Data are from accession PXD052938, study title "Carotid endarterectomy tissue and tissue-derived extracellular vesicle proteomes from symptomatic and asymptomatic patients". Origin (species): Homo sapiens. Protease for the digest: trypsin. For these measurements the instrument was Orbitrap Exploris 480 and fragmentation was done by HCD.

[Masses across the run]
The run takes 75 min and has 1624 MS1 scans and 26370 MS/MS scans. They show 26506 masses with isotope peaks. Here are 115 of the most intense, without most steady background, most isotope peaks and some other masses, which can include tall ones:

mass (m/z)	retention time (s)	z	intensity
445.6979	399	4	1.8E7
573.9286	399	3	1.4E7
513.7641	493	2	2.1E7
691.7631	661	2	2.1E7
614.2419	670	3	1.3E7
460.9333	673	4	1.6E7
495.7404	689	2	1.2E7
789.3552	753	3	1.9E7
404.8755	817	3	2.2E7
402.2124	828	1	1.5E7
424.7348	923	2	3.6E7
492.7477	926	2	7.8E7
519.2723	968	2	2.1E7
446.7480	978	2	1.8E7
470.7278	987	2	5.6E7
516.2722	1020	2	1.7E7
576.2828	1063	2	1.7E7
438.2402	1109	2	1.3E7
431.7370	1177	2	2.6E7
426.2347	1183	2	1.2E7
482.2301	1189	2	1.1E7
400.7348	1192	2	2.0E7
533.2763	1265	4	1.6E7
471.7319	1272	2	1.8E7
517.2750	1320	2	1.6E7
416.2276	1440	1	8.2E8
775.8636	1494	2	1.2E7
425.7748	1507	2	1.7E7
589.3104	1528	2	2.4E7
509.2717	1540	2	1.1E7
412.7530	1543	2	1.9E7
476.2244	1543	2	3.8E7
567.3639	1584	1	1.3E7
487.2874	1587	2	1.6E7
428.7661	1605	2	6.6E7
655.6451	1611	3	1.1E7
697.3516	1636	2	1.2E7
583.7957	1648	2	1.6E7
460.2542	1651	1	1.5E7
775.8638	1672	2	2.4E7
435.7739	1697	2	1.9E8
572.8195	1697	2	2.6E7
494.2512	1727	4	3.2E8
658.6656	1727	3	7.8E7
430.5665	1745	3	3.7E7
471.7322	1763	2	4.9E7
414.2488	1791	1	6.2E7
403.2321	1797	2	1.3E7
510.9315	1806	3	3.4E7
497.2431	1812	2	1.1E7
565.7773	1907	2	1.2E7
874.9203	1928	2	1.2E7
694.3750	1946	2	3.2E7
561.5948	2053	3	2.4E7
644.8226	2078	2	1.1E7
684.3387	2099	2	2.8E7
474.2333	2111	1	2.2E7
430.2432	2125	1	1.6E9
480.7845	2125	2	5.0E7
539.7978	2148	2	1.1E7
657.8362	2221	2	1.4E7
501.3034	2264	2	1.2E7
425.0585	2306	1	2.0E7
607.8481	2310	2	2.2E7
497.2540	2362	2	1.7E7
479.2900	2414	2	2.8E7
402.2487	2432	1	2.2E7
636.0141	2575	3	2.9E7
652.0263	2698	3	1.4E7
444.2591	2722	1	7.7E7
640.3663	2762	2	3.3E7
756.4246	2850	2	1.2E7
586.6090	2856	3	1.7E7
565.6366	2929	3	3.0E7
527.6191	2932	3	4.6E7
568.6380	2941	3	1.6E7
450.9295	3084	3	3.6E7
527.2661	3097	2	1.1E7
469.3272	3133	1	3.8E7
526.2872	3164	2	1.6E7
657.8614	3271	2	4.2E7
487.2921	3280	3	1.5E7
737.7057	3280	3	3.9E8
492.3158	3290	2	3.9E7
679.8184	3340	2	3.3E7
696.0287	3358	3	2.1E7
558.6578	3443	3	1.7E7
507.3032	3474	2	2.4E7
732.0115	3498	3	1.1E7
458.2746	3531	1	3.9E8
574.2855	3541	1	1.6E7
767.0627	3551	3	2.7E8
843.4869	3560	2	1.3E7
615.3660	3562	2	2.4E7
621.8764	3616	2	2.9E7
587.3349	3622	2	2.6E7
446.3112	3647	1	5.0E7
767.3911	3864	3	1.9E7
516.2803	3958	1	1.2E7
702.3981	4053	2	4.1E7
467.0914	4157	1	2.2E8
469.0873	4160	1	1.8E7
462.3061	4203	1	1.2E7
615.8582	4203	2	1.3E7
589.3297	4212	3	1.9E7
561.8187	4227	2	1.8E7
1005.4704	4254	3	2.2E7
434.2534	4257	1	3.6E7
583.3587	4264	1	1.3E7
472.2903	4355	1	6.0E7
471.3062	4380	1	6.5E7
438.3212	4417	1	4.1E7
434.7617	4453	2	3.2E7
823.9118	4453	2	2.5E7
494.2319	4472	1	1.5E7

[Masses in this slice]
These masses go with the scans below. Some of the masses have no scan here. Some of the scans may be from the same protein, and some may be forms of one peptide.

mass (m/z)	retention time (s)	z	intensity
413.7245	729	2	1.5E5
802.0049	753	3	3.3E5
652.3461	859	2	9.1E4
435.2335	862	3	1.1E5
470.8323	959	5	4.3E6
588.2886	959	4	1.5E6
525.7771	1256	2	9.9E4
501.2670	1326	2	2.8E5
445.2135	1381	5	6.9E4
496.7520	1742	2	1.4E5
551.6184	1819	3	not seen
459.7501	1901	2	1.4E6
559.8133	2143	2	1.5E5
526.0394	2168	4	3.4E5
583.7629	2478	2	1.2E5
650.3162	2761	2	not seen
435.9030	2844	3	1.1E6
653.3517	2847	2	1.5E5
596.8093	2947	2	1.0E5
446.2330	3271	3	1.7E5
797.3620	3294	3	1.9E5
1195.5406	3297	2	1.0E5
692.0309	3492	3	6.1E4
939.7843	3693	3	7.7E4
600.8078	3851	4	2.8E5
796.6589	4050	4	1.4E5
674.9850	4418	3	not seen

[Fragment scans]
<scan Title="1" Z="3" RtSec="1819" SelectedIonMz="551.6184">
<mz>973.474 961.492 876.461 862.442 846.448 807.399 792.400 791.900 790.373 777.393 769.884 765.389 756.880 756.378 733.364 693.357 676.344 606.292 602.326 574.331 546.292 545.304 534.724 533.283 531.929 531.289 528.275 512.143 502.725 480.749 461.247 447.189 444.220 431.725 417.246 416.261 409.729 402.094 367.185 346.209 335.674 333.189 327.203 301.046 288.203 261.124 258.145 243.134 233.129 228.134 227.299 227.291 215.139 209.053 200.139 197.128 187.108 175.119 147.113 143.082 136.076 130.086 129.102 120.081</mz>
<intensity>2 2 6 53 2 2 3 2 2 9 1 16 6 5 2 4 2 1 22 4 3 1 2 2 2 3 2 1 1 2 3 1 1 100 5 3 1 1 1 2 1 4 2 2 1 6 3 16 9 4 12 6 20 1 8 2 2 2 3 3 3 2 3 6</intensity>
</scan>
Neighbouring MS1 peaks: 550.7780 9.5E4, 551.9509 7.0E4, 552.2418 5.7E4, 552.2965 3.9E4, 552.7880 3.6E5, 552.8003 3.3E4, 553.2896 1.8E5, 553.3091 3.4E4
Assignment: AATS(-18.01)RYTLNFEAAQK (0.15) / AAT(-18.01)SRYTLNFEAAQK (0.10) / AATSRYT(-18.01)LNFEAAQK (0.10) / anything else (0.65)
Same sequence; the site is what is uncertain.
From: Versican core protein (VCAN, P13611), if the peptide is right
What each peak is, assuming the first: {"y1": 147.113, "y3": 346.209, "y4": 417.246, "y5": 546.292, "y6": 693.357, "y7": 807.399, "b2": 143.082, "b7": 733.364, "b7++": 367.185, "b8": 846.448, "b9++": 480.749, "y1-H2O": 129.102, "y1-NH3": 130.086, "y2-NH3": 258.145, "y5-H2O": 528.275, "y7-NH3": 790.373, "immonium F": 120.081, "immonium Y": 136.076}

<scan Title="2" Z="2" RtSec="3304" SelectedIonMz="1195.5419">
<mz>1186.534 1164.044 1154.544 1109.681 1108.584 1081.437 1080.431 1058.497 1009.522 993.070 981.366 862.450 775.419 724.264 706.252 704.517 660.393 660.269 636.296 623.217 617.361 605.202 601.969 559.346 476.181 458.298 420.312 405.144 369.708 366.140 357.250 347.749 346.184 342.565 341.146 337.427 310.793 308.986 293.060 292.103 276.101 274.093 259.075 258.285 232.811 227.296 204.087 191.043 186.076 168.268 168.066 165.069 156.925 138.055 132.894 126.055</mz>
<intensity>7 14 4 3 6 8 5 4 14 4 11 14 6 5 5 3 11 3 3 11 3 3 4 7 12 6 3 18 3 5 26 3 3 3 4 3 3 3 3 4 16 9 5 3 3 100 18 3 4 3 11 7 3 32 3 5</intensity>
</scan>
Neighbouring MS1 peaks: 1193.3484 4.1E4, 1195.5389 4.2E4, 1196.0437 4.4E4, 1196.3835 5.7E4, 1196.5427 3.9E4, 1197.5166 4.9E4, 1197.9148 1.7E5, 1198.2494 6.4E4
Assignment: M(+15.99)QEAM(+15.99)TQEVSDVFSDTTTPIK (0.99)
From: Vinculin (VCL, P18206)
What each peak is: {"y3": 357.250, "y4": 458.298, "y5": 559.346, "y6": 660.393, "y7": 775.419, "y8": 862.450, "y9": 1009.522, "y10": 1108.584, "b2": 276.101, "b3": 405.144, "b4": 476.181, "b5": 623.217, "b6": 724.264, "b8": 981.366, "b9": 1080.431, "b2-NH3": 259.075, "b3-CH4SO": 341.146, "b5-H2O": 605.202, "b6-CH4SO": 660.269, "b6-H2O": 706.252, "prec-H2O++": 1186.534}

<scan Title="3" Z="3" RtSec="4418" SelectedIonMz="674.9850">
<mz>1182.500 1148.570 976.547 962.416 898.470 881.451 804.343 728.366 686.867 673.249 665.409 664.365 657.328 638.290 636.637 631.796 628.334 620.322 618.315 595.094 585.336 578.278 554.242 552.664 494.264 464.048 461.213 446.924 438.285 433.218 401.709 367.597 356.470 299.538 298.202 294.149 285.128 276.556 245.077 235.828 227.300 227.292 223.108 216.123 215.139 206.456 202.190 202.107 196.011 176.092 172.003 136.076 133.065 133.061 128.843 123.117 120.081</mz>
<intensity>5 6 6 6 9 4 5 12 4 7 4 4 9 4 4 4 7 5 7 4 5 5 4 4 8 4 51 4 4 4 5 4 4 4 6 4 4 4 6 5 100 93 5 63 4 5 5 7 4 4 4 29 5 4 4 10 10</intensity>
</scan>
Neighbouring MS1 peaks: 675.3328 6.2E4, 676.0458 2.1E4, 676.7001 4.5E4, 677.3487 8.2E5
Assignment: EDAVEM(+15.99)LASYGLAYSLM(+15.99)K (0.99)
From: Mineralization regulator ANKH (ANKH, Q9HCJ1)
What each peak is: {"y2": 294.149, "y4": 494.264, "y5": 657.328, "y6": 728.366, "y8": 898.470, "y10": 1148.570, "b2": 245.077, "b7": 804.343, "b9": 962.416, "b11": 1182.500, "y6-CH4SO": 664.365, "y8-NH3": 881.451, "b6-H2O": 673.249, "immonium Y": 136.076}

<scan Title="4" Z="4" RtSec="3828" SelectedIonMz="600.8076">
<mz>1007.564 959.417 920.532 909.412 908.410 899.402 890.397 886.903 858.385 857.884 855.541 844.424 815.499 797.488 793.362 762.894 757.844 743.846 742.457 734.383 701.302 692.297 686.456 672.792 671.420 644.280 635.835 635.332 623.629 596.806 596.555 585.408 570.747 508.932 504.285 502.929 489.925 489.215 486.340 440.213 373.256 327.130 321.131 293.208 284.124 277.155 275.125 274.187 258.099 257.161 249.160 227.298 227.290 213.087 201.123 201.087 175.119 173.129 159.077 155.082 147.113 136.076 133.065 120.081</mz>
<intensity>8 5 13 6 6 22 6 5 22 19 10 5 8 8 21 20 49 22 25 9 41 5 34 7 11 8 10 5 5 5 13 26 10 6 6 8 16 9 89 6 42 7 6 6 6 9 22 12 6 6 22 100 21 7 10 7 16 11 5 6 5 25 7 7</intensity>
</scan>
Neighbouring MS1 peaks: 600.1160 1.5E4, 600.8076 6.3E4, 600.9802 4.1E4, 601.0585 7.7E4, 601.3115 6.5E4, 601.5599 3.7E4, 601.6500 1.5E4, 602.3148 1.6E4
Assignment: HHSDLYSHYFGGLAETVLVVR (0.99)
From: Amine oxidase [copper-containing] 3 (AOC3, Q16853)
What each peak is: {"y1": 175.119, "y2": 274.187, "y3": 373.256, "y4": 486.340, "y5": 585.408, "y5++": 293.208, "y6": 686.456, "y7": 815.499, "b2": 275.125, "b8++": 489.215, "b9++": 570.747, "b10++": 644.280, "b11++": 672.792, "b12++": 701.302, "b13++": 757.844, "b14++": 793.362, "b15++": 857.884, "b16++": 908.410, "y2-NH3": 257.161, "y7-H2O": 797.488, "b8-H2O": 959.417, "b12-H2O++": 692.297, "b16-H2O++": 899.402, "prec-NH3++++": 596.555, "int(TV-CO)": 173.129, "int(AE)": 201.087, "int(TV)": 201.123, "int(LY-CO)": 249.160, "int(LY)": 277.155, "immonium F": 120.081, "immonium Y": 136.076, "prec-NH3++++ iso1": 596.806, "b15++ iso1": 858.385}

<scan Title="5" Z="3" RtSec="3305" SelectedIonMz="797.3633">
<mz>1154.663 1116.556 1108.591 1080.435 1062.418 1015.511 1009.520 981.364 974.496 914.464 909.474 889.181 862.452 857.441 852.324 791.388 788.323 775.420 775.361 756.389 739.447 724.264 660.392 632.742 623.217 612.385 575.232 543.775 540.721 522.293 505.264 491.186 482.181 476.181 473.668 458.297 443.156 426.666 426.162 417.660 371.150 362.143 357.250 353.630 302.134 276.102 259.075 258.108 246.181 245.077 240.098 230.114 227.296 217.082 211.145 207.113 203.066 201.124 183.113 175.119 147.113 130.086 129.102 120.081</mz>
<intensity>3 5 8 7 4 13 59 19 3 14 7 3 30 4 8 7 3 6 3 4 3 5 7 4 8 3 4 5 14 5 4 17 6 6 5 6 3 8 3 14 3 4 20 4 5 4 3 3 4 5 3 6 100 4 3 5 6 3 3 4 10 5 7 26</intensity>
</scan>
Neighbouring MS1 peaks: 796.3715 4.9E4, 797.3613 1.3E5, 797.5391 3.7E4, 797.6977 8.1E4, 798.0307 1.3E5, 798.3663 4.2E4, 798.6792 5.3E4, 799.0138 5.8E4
Same neutral mass as scan 2, in a different charge state and at about the same time. Shared peaks include that scan's b9, y3, y4, y6, y7, y8, y9 and y10.
Assignment: M(+15.99)QEAM(+15.99)TQEVSDVFSDTTTPIK (0.99)
From: Vinculin (VCL, P18206)
What each peak is: {"y1": 147.113, "y3": 357.250, "y4": 458.297, "y6": 660.392, "y7": 775.420, "y8": 862.452, "y9": 1009.520, "y9++": 505.264, "y10": 1108.591, "b2": 276.102, "b4": 476.181, "b5": 623.217, "b6": 724.264, "b7": 852.324, "b8": 981.364, "b9": 1080.435, "y1-H2O": 129.102, "y1-NH3": 130.086, "b2-NH3": 259.075, "b7-CH4SO": 788.323, "b9-H2O": 1062.418, "int(SD)": 203.066, "int(PI)": 211.145, "int(DT)": 217.082, "int(TQ)": 230.114, "int(QE-H2O)": 240.098, "int(QE)": 258.108, "int(VSD)": 302.134, "immonium F": 120.081}

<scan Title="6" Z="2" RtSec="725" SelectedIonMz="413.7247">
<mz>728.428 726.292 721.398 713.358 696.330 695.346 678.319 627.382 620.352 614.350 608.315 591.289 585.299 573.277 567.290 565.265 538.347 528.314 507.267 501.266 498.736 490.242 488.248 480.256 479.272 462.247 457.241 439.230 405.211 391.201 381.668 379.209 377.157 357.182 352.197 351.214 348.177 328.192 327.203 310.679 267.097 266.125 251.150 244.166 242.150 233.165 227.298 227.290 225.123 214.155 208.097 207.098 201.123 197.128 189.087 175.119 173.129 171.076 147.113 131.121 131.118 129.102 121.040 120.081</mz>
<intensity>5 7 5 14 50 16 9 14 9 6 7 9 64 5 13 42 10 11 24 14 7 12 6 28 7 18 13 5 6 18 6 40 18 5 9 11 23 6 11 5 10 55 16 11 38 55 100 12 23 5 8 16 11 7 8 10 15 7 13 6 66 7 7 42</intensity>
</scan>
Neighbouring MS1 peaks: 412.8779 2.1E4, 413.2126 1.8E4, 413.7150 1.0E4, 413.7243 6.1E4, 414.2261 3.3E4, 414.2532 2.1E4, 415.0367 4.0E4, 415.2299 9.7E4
Assignment: LQGAHLTS (0.99)
From: Versican core protein (VCAN, P13611)
What each peak is: {"y2": 207.098, "y4": 457.241, "y6": 585.299, "y7": 713.358, "y7++": 357.182, "b2": 242.150, "b5": 507.267, "b6": 620.352, "b6++": 310.679, "b7": 721.398, "y2-H2O": 189.087, "y4-H2O": 439.230, "y6-H2O": 567.290, "y7-H2O": 695.346, "y7-NH3": 696.330, "y7-H2O++": 348.177, "b2-NH3": 225.123, "b4-H2O": 352.197, "b5-NH3": 490.242, "a2": 214.155, "a5": 479.272, "prec-NH3++": 405.211, "int(GAH)": 266.125, "int(GAHL)": 379.209}

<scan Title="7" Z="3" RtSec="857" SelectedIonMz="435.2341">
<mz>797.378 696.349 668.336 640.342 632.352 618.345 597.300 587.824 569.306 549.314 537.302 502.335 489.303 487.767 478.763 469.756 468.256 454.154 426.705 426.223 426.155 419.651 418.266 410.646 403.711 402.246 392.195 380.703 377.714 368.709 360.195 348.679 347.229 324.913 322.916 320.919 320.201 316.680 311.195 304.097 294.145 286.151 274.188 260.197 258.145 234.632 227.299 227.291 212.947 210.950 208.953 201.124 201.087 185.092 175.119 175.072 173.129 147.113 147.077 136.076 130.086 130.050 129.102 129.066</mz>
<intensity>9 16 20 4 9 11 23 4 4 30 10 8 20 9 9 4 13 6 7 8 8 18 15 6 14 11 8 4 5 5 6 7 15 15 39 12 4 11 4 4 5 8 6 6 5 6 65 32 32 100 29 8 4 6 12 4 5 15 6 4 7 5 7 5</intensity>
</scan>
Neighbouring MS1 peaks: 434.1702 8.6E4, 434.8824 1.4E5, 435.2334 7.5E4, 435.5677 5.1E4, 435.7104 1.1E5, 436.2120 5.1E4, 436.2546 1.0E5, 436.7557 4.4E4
Assignment: ETVREAEAASIK (0.99)
From: Vinculin (VCL, P18206)
What each peak is: {"y1": 147.113, "y2": 260.197, "y3": 347.229, "y4": 418.266, "y5": 489.303, "y6": 618.345, "y9++": 487.767, "y10++": 537.302, "y11++": 587.824, "y1-H2O": 129.102, "y1-NH3": 130.086, "y4-NH3++": 201.124, "y9-H2O++": 478.763, "b4-H2O": 468.256, "b4-H2O++": 234.632, "b5-H2O": 597.300, "b6-H2O": 668.336, "b7-H2O": 797.378}

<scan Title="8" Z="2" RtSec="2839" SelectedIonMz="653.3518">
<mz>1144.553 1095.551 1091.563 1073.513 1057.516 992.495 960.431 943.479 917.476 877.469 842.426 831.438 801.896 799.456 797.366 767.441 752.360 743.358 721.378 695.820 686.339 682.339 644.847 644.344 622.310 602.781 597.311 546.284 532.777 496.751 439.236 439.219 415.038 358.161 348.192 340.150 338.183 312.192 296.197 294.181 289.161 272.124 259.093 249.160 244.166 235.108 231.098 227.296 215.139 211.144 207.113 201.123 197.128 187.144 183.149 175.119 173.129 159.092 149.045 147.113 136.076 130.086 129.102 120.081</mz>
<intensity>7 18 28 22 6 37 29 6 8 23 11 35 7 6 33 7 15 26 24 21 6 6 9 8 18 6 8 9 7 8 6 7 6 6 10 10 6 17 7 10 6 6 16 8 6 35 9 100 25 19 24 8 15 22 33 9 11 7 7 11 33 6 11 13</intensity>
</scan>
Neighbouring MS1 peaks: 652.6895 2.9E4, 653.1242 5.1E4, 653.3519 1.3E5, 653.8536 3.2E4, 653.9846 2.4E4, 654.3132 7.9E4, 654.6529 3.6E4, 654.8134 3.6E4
Assignment: LTVDGVVFHYR (0.99)
From: Versican core protein (VCAN, P13611)
What each peak is: {"y1": 175.119, "y2": 338.183, "y4": 622.310, "y5": 721.378, "y7": 877.469, "y7++": 439.236, "y8": 992.495, "y8++": 496.751, "y9": 1091.563, "y9++": 546.284, "b2": 215.139, "b2-H2O": 197.128, "b3-H2O": 296.197, "a2": 187.144, "prec-H2O++": 644.344, "int(VDG)": 272.124, "immonium F": 120.081, "immonium Y": 136.076, "prec-H2O++ iso1": 644.847}

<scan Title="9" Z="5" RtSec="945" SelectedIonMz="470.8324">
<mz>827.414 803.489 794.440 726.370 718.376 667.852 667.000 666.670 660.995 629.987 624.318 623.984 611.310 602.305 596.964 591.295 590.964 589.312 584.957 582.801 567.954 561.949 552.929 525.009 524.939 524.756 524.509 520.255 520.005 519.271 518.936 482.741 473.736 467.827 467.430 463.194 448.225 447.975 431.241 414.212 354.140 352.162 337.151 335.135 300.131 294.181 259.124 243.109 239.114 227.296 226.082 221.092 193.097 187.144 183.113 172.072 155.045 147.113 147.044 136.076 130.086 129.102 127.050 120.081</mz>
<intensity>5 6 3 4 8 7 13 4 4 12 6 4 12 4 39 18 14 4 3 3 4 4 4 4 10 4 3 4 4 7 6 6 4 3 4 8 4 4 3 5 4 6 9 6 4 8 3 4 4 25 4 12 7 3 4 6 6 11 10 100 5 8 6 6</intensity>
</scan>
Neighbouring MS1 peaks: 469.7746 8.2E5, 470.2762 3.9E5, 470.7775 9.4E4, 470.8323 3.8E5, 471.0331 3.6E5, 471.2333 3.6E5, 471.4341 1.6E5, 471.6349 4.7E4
Assignment: YGNQVSEHTLGTVHTHSAHFK (0.99)
From: Amine oxidase [copper-containing] 3 (AOC3, Q16853)
What each peak is: {"y1": 147.113, "y2": 294.181, "y3": 431.241, "y5": 589.312, "y6": 726.370, "y7": 827.414, "y7++": 414.212, "y8++": 482.741, "y10++": 582.801, "y11++": 611.310, "y12++": 667.852, "y13++": 718.376, "y14+++": 524.939, "y15+++": 567.954, "y16+++": 596.964, "y17+++": 629.987, "b2": 221.092, "b3": 335.135, "b4": 463.194, "y1-H2O": 129.102, "y1-NH3": 130.086, "y8-H2O++": 473.736, "y11-H2O++": 602.305, "a2": 193.097, "prec-NH3^5": 467.430, "int(GN)": 172.072, "int(HT)": 239.114, "int(NQ)": 243.109, "int(GNQ)": 300.131, "int(SEH)": 354.140, "immonium F": 120.081, "immonium Y": 136.076}

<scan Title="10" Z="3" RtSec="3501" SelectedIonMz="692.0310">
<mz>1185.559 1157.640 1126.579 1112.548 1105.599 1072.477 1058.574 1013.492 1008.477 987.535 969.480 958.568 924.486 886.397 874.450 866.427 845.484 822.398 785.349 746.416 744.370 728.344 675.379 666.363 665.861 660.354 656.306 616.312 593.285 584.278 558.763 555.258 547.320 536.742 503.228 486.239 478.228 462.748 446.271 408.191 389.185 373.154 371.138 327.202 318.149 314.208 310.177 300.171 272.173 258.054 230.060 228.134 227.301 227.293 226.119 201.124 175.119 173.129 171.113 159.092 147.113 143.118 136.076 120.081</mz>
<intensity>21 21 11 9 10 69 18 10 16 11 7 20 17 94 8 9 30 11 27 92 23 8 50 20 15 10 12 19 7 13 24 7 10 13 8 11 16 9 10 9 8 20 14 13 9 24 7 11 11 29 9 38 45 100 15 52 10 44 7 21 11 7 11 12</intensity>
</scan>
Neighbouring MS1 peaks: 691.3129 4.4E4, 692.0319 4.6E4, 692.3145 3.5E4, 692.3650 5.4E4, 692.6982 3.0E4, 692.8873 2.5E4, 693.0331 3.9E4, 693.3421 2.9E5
Assignment: VAM(+15.99)ANIQPQM(+15.99)LVAGATSIAR (0.99)
From: Vinculin (VCL, P18206)
What each peak is: {"y1": 175.119, "y4": 446.271, "y5": 547.320, "y7": 675.379, "y8": 746.416, "y9": 845.484, "y10": 958.568, "y11": 1105.599, "y13++": 665.861, "b2": 171.113, "b3": 318.149, "b4": 389.185, "b5": 503.228, "b6": 616.312, "b7": 744.370, "b9": 969.480, "a2": 143.118, "int(VAG)": 228.134, "int(PQM(+15.99))": 373.154, "int(PQM(+15.99)L)": 486.239, "y13++ iso1": 666.363}

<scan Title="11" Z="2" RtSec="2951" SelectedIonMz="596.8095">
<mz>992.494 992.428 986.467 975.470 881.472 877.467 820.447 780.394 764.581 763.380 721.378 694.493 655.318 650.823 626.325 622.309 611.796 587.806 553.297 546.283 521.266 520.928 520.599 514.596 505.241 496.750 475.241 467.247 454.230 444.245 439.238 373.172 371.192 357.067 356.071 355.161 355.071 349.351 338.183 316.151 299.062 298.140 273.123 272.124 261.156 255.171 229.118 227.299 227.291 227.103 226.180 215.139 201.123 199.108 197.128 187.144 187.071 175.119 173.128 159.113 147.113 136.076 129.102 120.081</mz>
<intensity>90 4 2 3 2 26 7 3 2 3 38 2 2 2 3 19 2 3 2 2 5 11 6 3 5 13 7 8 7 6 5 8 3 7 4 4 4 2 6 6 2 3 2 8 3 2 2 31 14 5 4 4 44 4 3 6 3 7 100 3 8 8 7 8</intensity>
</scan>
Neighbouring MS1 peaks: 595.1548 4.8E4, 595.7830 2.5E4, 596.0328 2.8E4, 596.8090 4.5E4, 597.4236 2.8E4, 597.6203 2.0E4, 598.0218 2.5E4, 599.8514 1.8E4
Against scan 8, this peptide measures about 113.08 Da lighter. Shared peaks include that scan's y2, y4, y5, y7, y7++, y8, y8++ and y9++.
Assignment: TVDGVVFHYR (0.99)
From: Versican core protein (VCAN, P13611)
What each peak is: {"y1": 175.119, "y2": 338.183, "y3": 475.241, "y4": 622.309, "y5": 721.378, "y6": 820.447, "y7": 877.467, "y7++": 439.238, "y8": 992.494, "y8++": 496.750, "y9++": 546.283, "b2": 201.123, "b3": 316.151, "b4": 373.172, "y8-NH3": 975.470, "b3-H2O": 298.140, "b4-H2O": 355.161, "b5-H2O": 454.230, "b6-H2O": 553.297, "a2": 173.128, "prec-H2O++": 587.806, "int(VDG)": 272.124, "int(VDGV)": 371.192, "immonium F": 120.081, "immonium Y": 136.076}

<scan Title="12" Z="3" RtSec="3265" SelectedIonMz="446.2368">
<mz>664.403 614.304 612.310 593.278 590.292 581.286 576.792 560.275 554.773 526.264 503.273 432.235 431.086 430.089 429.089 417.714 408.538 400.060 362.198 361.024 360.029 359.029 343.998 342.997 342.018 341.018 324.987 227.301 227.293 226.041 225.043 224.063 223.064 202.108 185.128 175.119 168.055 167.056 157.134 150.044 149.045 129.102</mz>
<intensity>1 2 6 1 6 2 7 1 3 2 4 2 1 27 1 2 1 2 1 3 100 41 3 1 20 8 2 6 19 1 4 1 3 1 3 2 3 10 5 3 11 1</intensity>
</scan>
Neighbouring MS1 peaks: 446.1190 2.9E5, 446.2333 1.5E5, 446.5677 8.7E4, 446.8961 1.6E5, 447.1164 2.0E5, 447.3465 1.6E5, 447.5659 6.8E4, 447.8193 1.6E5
Assignment: LATVGELQAAWR and a sodium ion in place of a proton (+21.982 Da), position not fixed by the fragments (0.40) / anything else (0.60)
From: Versican core protein (VCAN, P13611), if the peptide is right
What each peak is: {"y1": 175.119, "y3": 432.235, "y4": 503.273, "y9++": 526.264, "y10++": 576.792, "y11++": 612.310, "b2": 185.128, "y5-NH3": 614.304, "a2": 157.134}

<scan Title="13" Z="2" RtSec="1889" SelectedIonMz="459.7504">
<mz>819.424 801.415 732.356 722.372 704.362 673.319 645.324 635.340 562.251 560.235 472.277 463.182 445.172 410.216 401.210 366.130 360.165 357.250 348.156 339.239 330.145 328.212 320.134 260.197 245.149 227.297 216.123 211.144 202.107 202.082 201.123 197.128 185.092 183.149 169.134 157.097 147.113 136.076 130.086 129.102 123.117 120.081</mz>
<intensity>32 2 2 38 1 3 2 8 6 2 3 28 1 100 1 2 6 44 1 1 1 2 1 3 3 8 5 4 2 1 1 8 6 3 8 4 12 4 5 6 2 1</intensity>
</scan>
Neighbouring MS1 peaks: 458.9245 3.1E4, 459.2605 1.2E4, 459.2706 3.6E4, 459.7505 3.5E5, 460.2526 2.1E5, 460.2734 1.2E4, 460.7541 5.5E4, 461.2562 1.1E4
Assignment: VPSYDPLK (0.99)
From: 5'-nucleotidase (NT5E, P21589)
What each peak is: {"y1": 147.113, "y2": 260.197, "y3": 357.250, "y4": 472.277, "y5": 635.340, "y6": 722.372, "y7": 819.424, "y7++": 410.216, "b2": 197.128, "b5": 562.251, "y1-H2O": 129.102, "y1-NH3": 130.086, "y3-H2O": 339.239, "y6-H2O": 704.362, "y7-H2O": 801.415, "y7-H2O++": 401.210, "a2": 169.134, "int(PS-CO)": 157.097, "int(PL-CO)": 183.149, "int(PS)": 185.092, "int(PL)": 211.144, "int(PSY-H2O)": 330.145, "int(PSY)": 348.156, "int(SYD)": 366.130, "int(PSYD)": 463.182, "int(PSYDP)": 560.235, "int(PSYDPL)": 673.319, "immonium Y": 136.076}

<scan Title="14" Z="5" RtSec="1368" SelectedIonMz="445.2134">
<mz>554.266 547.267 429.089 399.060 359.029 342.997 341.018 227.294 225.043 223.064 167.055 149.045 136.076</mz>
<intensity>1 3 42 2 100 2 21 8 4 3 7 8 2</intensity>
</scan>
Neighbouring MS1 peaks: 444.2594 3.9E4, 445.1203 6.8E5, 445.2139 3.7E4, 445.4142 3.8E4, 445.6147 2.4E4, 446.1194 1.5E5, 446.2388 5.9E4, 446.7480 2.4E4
Assignment: YGNQVSEHTLGTVHTHSAHF (0.40) / anything else (0.60)
From: Amine oxidase [copper-containing] 3 (AOC3, Q16853), if the peptide is right
What each peak is: {"y10++": 547.267, "y15+++": 554.266, "immonium Y": 136.076}

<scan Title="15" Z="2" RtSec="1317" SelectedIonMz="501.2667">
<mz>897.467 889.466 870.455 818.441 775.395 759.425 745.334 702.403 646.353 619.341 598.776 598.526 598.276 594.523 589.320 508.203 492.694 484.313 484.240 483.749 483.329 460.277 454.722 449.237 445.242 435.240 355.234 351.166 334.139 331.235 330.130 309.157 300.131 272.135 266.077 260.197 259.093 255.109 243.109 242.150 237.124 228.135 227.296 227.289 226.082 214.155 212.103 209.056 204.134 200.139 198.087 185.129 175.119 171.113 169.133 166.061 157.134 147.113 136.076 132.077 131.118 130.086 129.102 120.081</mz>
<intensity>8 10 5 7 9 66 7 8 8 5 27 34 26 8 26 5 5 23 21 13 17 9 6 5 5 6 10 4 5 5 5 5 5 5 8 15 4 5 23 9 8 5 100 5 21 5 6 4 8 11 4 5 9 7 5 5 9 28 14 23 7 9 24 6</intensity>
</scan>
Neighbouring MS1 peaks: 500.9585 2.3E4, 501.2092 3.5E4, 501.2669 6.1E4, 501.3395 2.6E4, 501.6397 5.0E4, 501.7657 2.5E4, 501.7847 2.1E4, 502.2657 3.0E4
Assignment: NQGIEEALK (0.99)
From: Vinculin (VCL, P18206)
What each peak is: {"y1": 147.113, "y2": 260.197, "y3": 331.235, "y4": 460.277, "y5": 589.320, "y6": 702.403, "y7": 759.425, "b2": 243.109, "b3": 300.131, "y1-H2O": 129.102, "y1-NH3": 130.086, "y8-NH3": 870.455, "y8-H2O++": 435.240, "b2-NH3": 226.082, "a3": 272.135, "int(EEA)": 330.130}

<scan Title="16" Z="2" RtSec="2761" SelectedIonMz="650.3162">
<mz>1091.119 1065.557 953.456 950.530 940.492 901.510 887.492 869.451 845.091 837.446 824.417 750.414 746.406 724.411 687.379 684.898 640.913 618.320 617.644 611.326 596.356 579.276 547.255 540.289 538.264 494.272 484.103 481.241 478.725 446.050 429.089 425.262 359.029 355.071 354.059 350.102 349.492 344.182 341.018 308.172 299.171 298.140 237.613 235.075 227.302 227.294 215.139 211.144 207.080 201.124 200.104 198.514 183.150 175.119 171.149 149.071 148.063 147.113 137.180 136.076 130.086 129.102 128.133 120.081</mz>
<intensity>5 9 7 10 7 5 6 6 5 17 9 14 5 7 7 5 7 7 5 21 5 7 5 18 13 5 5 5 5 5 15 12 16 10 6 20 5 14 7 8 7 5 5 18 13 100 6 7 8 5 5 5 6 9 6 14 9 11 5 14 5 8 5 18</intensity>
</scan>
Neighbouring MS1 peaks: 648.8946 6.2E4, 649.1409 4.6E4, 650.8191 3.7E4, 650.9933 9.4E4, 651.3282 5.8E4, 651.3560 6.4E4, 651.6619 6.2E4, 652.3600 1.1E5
Assignment: M(+15.99)SDLSVIGHPID (0.99)
From: Versican core protein (VCAN, P13611)
What each peak is: {"y3": 344.182, "y4": 481.241, "y5": 538.264, "y7": 750.414, "y8": 837.446, "y9": 950.530, "y10": 1065.557, "b2": 235.075, "b3": 350.102, "b9++": 478.725, "a2": 207.080, "prec-CH4SO++": 618.320, "int(IGH)": 308.172}

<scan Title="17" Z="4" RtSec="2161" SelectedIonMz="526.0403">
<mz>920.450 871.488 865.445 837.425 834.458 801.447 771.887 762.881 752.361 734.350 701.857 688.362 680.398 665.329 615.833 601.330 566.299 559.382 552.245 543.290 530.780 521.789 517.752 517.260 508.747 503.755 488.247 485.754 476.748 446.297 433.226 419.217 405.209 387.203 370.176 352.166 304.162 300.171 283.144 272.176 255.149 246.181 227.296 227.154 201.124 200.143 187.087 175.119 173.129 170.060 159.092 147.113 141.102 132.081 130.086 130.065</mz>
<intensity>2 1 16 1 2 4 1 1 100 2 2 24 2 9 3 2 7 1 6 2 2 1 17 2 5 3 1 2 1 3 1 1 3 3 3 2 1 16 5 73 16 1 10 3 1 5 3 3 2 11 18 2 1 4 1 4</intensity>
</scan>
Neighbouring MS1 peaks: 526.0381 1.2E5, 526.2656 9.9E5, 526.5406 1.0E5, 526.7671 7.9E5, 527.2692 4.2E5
Assignment: GRVSVPTHPEAVGDAS(-18.01)LTVVK (0.35) / anything else (0.65)
From: Versican core protein (VCAN, P13611), if the peptide is right
What each peak is: {"y1": 147.113, "y2": 246.181, "y3++": 173.129, "y4": 446.297, "y5": 559.382, "y9": 871.488, "b8": 834.458, "b10++": 530.780, "b11++": 566.299, "b12++": 615.833, "b14++": 701.857, "b16++": 771.887, "y1-NH3": 130.086, "b16-H2O++": 762.881, "prec-NH3++++": 521.789}

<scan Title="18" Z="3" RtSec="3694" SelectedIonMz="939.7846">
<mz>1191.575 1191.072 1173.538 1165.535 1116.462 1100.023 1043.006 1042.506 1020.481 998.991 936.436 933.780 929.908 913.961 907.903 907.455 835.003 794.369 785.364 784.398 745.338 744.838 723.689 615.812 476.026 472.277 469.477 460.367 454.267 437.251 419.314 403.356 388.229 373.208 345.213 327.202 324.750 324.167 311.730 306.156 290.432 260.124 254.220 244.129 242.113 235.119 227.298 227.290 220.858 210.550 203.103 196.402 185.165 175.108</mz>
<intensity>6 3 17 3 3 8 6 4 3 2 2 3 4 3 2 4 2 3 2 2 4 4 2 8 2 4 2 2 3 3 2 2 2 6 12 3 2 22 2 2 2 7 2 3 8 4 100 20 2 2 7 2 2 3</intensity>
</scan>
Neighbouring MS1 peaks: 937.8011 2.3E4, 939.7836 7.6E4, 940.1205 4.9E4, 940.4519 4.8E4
Assignment: TTGIVM(+15.99)DSGDGVTHTVPIYEGYALPHA (0.99)
From: Actin, cytoplasmic 1 (ACTB, P60709) (or a close relative)
What each peak is: {"y3": 324.167, "y4": 437.251, "y9": 1020.481, "y11++": 615.812, "y14++": 784.398, "y19++": 998.991, "y20++": 1042.506, "y21++": 1100.023, "y22++": 1173.538, "b2": 203.103, "b3": 260.124, "b4": 373.208, "b5": 472.277, "b15++": 744.838, "b16++": 794.369, "y3-H2O": 306.156, "b3-H2O": 242.113, "b5-H2O": 454.267, "b16-H2O++": 785.364, "a2": 175.108, "a4": 345.213, "prec-H2O+++": 933.780, "b15++ iso1": 745.338, "y20++ iso1": 1043.006}

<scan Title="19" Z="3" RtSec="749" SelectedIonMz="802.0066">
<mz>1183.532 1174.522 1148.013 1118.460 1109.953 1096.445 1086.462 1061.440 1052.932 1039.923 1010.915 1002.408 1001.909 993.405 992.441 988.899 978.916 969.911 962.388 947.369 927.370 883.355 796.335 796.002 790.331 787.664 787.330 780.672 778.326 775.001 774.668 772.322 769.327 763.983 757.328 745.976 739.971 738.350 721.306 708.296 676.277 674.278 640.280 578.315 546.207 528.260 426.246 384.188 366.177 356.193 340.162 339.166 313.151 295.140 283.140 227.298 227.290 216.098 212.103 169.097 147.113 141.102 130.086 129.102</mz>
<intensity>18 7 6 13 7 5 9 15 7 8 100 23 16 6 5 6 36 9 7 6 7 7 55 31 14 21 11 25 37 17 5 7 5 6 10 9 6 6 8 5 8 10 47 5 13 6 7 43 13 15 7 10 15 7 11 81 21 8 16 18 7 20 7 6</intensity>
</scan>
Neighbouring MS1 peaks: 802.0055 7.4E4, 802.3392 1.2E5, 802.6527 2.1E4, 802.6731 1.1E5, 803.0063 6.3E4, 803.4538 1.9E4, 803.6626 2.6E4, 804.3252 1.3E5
Assignment: APNTPASGANGDGSM(+15.99)SQTQSGSTVK + a potassium ion in place of a proton (+37.956 Da) (site open) (0.40) / anything else (0.60)
From: Protease 1 (P15636, Achromobacter lyticus), a common contaminant, if the peptide is right
What each peak is: {"y1": 147.113, "y6": 578.315, "y18++": 883.355, "y20++": 962.388, "y21++": 1010.915, "y22++": 1061.440, "y23++": 1118.460, "y23+++": 745.976, "y24+++": 778.326, "b2": 169.097, "b3": 283.140, "b4": 384.188, "y1-H2O": 129.102, "y1-NH3": 130.086, "y21-CH4SO++": 978.916, "y21-H2O++": 1001.909, "y21-NH3++": 1002.408, "y22-NH3++": 1052.932, "y23-CH4SO++": 1086.462, "y23-NH3++": 1109.953, "b4-H2O": 366.177, "a2": 141.102, "a4": 356.193, "prec-CH4SO+++": 780.672, "prec-H2O+++": 796.002, "prec-NH3+++": 796.335, "int(PN)": 212.103, "int(NT)": 216.098, "int(PNT-H2O)": 295.140, "int(PNT)": 313.151}

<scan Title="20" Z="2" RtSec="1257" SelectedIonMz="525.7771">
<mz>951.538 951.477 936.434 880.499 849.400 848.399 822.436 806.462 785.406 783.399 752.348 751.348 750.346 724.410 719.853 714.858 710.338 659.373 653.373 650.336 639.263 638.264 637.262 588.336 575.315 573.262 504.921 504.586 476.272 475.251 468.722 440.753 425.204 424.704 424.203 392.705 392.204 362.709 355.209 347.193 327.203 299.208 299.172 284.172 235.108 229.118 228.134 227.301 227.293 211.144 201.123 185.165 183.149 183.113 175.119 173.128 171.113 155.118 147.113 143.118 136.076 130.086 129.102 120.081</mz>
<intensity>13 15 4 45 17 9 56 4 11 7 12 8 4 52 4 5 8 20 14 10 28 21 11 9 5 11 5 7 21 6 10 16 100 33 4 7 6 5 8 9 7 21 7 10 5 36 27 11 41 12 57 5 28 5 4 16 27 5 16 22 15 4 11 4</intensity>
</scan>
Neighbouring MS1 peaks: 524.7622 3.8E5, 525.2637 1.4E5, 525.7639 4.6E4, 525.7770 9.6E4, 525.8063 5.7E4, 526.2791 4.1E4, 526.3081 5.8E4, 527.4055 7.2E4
Assignment: VEYAIQAEK (0.99)
From: Versican core protein (VCAN, P13611)
What each peak is: {"y1": 147.113, "y3": 347.193, "y4": 475.251, "y5": 588.336, "y6": 659.373, "y7": 822.436, "y8": 951.477, "b2": 229.118, "y1-H2O": 129.102, "y1-NH3": 130.086, "a2": 201.123, "immonium Y": 136.076}

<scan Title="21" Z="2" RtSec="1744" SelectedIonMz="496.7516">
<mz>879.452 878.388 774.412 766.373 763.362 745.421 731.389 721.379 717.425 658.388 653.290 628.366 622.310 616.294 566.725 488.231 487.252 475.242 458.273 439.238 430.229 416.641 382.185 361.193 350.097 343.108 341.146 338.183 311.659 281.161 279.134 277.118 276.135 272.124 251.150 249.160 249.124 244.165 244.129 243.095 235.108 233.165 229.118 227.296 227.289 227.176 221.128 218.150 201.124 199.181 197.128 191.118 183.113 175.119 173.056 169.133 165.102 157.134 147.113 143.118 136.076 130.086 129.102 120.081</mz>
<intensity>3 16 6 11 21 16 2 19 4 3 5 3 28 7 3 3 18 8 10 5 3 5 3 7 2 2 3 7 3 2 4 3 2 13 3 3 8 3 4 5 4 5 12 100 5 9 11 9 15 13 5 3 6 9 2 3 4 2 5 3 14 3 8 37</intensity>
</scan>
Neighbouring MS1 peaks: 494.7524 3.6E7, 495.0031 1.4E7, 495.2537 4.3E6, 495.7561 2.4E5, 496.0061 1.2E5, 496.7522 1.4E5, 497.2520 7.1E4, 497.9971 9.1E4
Relative to scan 11, the neutral mass is about 200.12 Da lighter. Recurring here: scan 11's y1, y2, y3, y4, y5 and y7++. Shifted by that mass: that scan's b4 to 173.056 (b2 here).
Assignment: DGVVFHYR (0.99)
From: Versican core protein (VCAN, P13611)
What each peak is: {"y1": 175.119, "y2": 338.183, "y3": 475.242, "y4": 622.310, "y4++": 311.659, "y5": 721.379, "y5++": 361.193, "y7++": 439.238, "b2": 173.056, "b3": 272.124, "a3": 244.129, "immonium F": 120.081, "immonium Y": 136.076}

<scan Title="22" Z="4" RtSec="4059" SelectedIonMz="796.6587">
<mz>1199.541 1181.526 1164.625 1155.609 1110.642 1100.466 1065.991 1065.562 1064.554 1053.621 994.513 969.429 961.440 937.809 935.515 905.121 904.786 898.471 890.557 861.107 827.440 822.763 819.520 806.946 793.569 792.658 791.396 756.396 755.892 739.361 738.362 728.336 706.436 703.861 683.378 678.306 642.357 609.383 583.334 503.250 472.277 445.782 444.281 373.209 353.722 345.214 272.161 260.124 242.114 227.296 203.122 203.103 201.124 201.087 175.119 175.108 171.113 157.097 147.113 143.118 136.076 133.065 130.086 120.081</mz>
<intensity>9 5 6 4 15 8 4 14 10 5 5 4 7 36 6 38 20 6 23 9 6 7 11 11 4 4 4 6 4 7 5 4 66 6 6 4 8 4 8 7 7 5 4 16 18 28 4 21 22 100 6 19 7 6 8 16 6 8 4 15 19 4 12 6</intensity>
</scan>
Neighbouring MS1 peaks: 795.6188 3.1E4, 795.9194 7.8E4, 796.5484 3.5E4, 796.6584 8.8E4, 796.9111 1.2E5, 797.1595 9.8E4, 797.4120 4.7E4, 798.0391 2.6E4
Against scan 18, this peptide measures about 366.27 Da heavier. The peaks in common include that scan's b2, b3, b4 and b5.
Assignment: TTGIVMDSGDGVTHTVPIYEGYALPHAILR (0.99)
From: Actin, cytoplasmic 1 (ACTB, P60709) (or a close relative)
What each peak is: {"y1": 175.119, "y5": 609.383, "y6": 706.436, "y6++": 353.722, "y7": 819.520, "y8": 890.557, "y8++": 445.782, "y9": 1053.621, "y10": 1110.642, "y14++": 806.946, "y23+++": 822.763, "y24+++": 861.107, "y26+++": 937.809, "y28+++": 994.513, "b2": 203.103, "b3": 260.124, "b4": 373.209, "b5": 472.277, "b3-H2O": 242.114, "a2": 175.108, "a4": 345.214, "a5": 444.281, "int(GI-CO)": 143.118, "int(GV)": 157.097, "int(GI)": 171.113, "int(VT)": 201.124, "int(TGI)": 272.161, "int(PIYE)": 503.250, "immonium Y": 136.076}

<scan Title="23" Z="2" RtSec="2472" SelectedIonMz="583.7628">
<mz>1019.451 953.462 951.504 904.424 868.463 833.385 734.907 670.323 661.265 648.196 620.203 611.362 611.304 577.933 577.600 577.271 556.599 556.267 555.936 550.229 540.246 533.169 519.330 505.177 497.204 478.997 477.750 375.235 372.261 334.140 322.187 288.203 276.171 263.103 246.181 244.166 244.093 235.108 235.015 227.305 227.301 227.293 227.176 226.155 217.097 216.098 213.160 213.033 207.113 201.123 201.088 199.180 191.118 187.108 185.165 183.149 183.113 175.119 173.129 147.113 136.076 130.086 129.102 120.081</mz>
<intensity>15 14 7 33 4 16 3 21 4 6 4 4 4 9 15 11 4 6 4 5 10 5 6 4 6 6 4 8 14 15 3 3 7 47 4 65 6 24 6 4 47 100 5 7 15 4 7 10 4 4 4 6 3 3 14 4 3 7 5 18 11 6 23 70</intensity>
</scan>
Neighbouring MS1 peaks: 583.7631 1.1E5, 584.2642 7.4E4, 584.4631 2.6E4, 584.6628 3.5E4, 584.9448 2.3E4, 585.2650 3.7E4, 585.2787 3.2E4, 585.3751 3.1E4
Assignment: FDAYC(+47.98)FKPK (0.90)
From: Versican core protein (VCAN, P13611)
What each peak is: {"y1": 147.113, "y2": 244.166, "y3": 372.261, "y4": 519.330, "y5": 670.323, "y6": 833.385, "y7": 904.424, "y8": 1019.451, "b2": 263.103, "b3": 334.140, "b4": 497.204, "b5": 648.196, "y1-H2O": 129.102, "y1-NH3": 130.086, "y2-H2O": 226.155, "a2": 235.108, "a5": 620.203, "int(FK)": 276.171, "int(AYC(+47.98)F)": 533.169, "immonium F": 120.081, "immonium Y": 136.076}

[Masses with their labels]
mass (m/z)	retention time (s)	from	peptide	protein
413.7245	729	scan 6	LQGAHLTS	VCAN
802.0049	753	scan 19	APNTPASGANGDGSM(+15.99)SQTQSGSTVK with a potassium ion in place of a proton (+37.956 Da) (unlocalised) (only a guess)	Protease 1 (P15636) of Achromobacter lyticus, a contaminant, if the peptide is right
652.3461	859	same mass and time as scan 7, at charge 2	ETVREAEAASIK	VCL
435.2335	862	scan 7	ETVREAEAASIK	VCL
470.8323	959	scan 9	YGNQVSEHTLGTVHTHSAHFK	AOC3
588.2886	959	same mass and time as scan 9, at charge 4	YGNQVSEHTLGTVHTHSAHFK	AOC3
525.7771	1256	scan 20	VEYAIQAEK	VCAN
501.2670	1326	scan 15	NQGIEEALK	VCL
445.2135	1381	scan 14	YGNQVSEHTLGTVHTHSAHF (only a guess)	AOC3, if the peptide is right
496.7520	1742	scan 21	DGVVFHYR	VCAN
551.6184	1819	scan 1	AATS(-18.01)RYTLNFEAAQK (only a guess)	VCAN, if the peptide is right
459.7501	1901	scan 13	VPSYDPLK	NT5E
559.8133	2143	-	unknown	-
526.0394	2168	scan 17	GRVSVPTHPEAVGDAS(-18.01)LTVVK (only a guess)	VCAN, if the peptide is right
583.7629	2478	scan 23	FDAYC(+47.98)FKPK	VCAN
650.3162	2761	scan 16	M(+15.99)SDLSVIGHPID	VCAN
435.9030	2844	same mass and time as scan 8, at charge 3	LTVDGVVFHYR	VCAN
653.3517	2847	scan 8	LTVDGVVFHYR	VCAN
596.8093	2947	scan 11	TVDGVVFHYR	VCAN
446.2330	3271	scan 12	LATVGELQAAWR with a sodium ion in place of a proton (+21.982 Da) (unlocalised) (only a guess)	VCAN, if the peptide is right
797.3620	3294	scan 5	M(+15.99)QEAM(+15.99)TQEVSDVFSDTTTPIK	VCL
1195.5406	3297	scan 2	M(+15.99)QEAM(+15.99)TQEVSDVFSDTTTPIK	VCL
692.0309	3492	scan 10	VAM(+15.99)ANIQPQM(+15.99)LVAGATSIAR	VCL
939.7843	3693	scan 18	TTGIVM(+15.99)DSGDGVTHTVPIYEGYALPHA	ACTB (or a close relative)
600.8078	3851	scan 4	HHSDLYSHYFGGLAETVLVVR	AOC3
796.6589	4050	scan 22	TTGIVMDSGDGVTHTVPIYEGYALPHAILR	ACTB (or a close relative)
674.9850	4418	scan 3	EDAVEM(+15.99)LASYGLAYSLM(+15.99)K	ANKH

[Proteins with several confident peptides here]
- Scans 2, 5, 7, 10 and 15: 4 peptides of Vinculin (VCL, P18206). These scans cover residues 220-228, 587-607, 739-758 and 1104-1115 of its 1134 residues.
- Scans 4 and 9: 2 peptides of Amine oxidase [copper-containing] 3 (AOC3, Q16853). These scans cover residues 443-463 and 507-527 of its 763 residues. Scan 14 may belong here too.
- Scans 6, 8, 11, 16, 20, 21 and 23: 7 peptides of Versican core protein (VCAN, P13611). These scans cover residues 145-155, 341-349, 1337-1348, 1856-1864 and 3199-3206 of its 3396 residues. Scans 1, 12 and 17 may belong here too.
- Scans 18 and 22: 2 peptides of Actin, cytoplasmic 1 (ACTB, P60709). These scans cover residues 148-177 of its 375 residues. Each could also come from a close relative.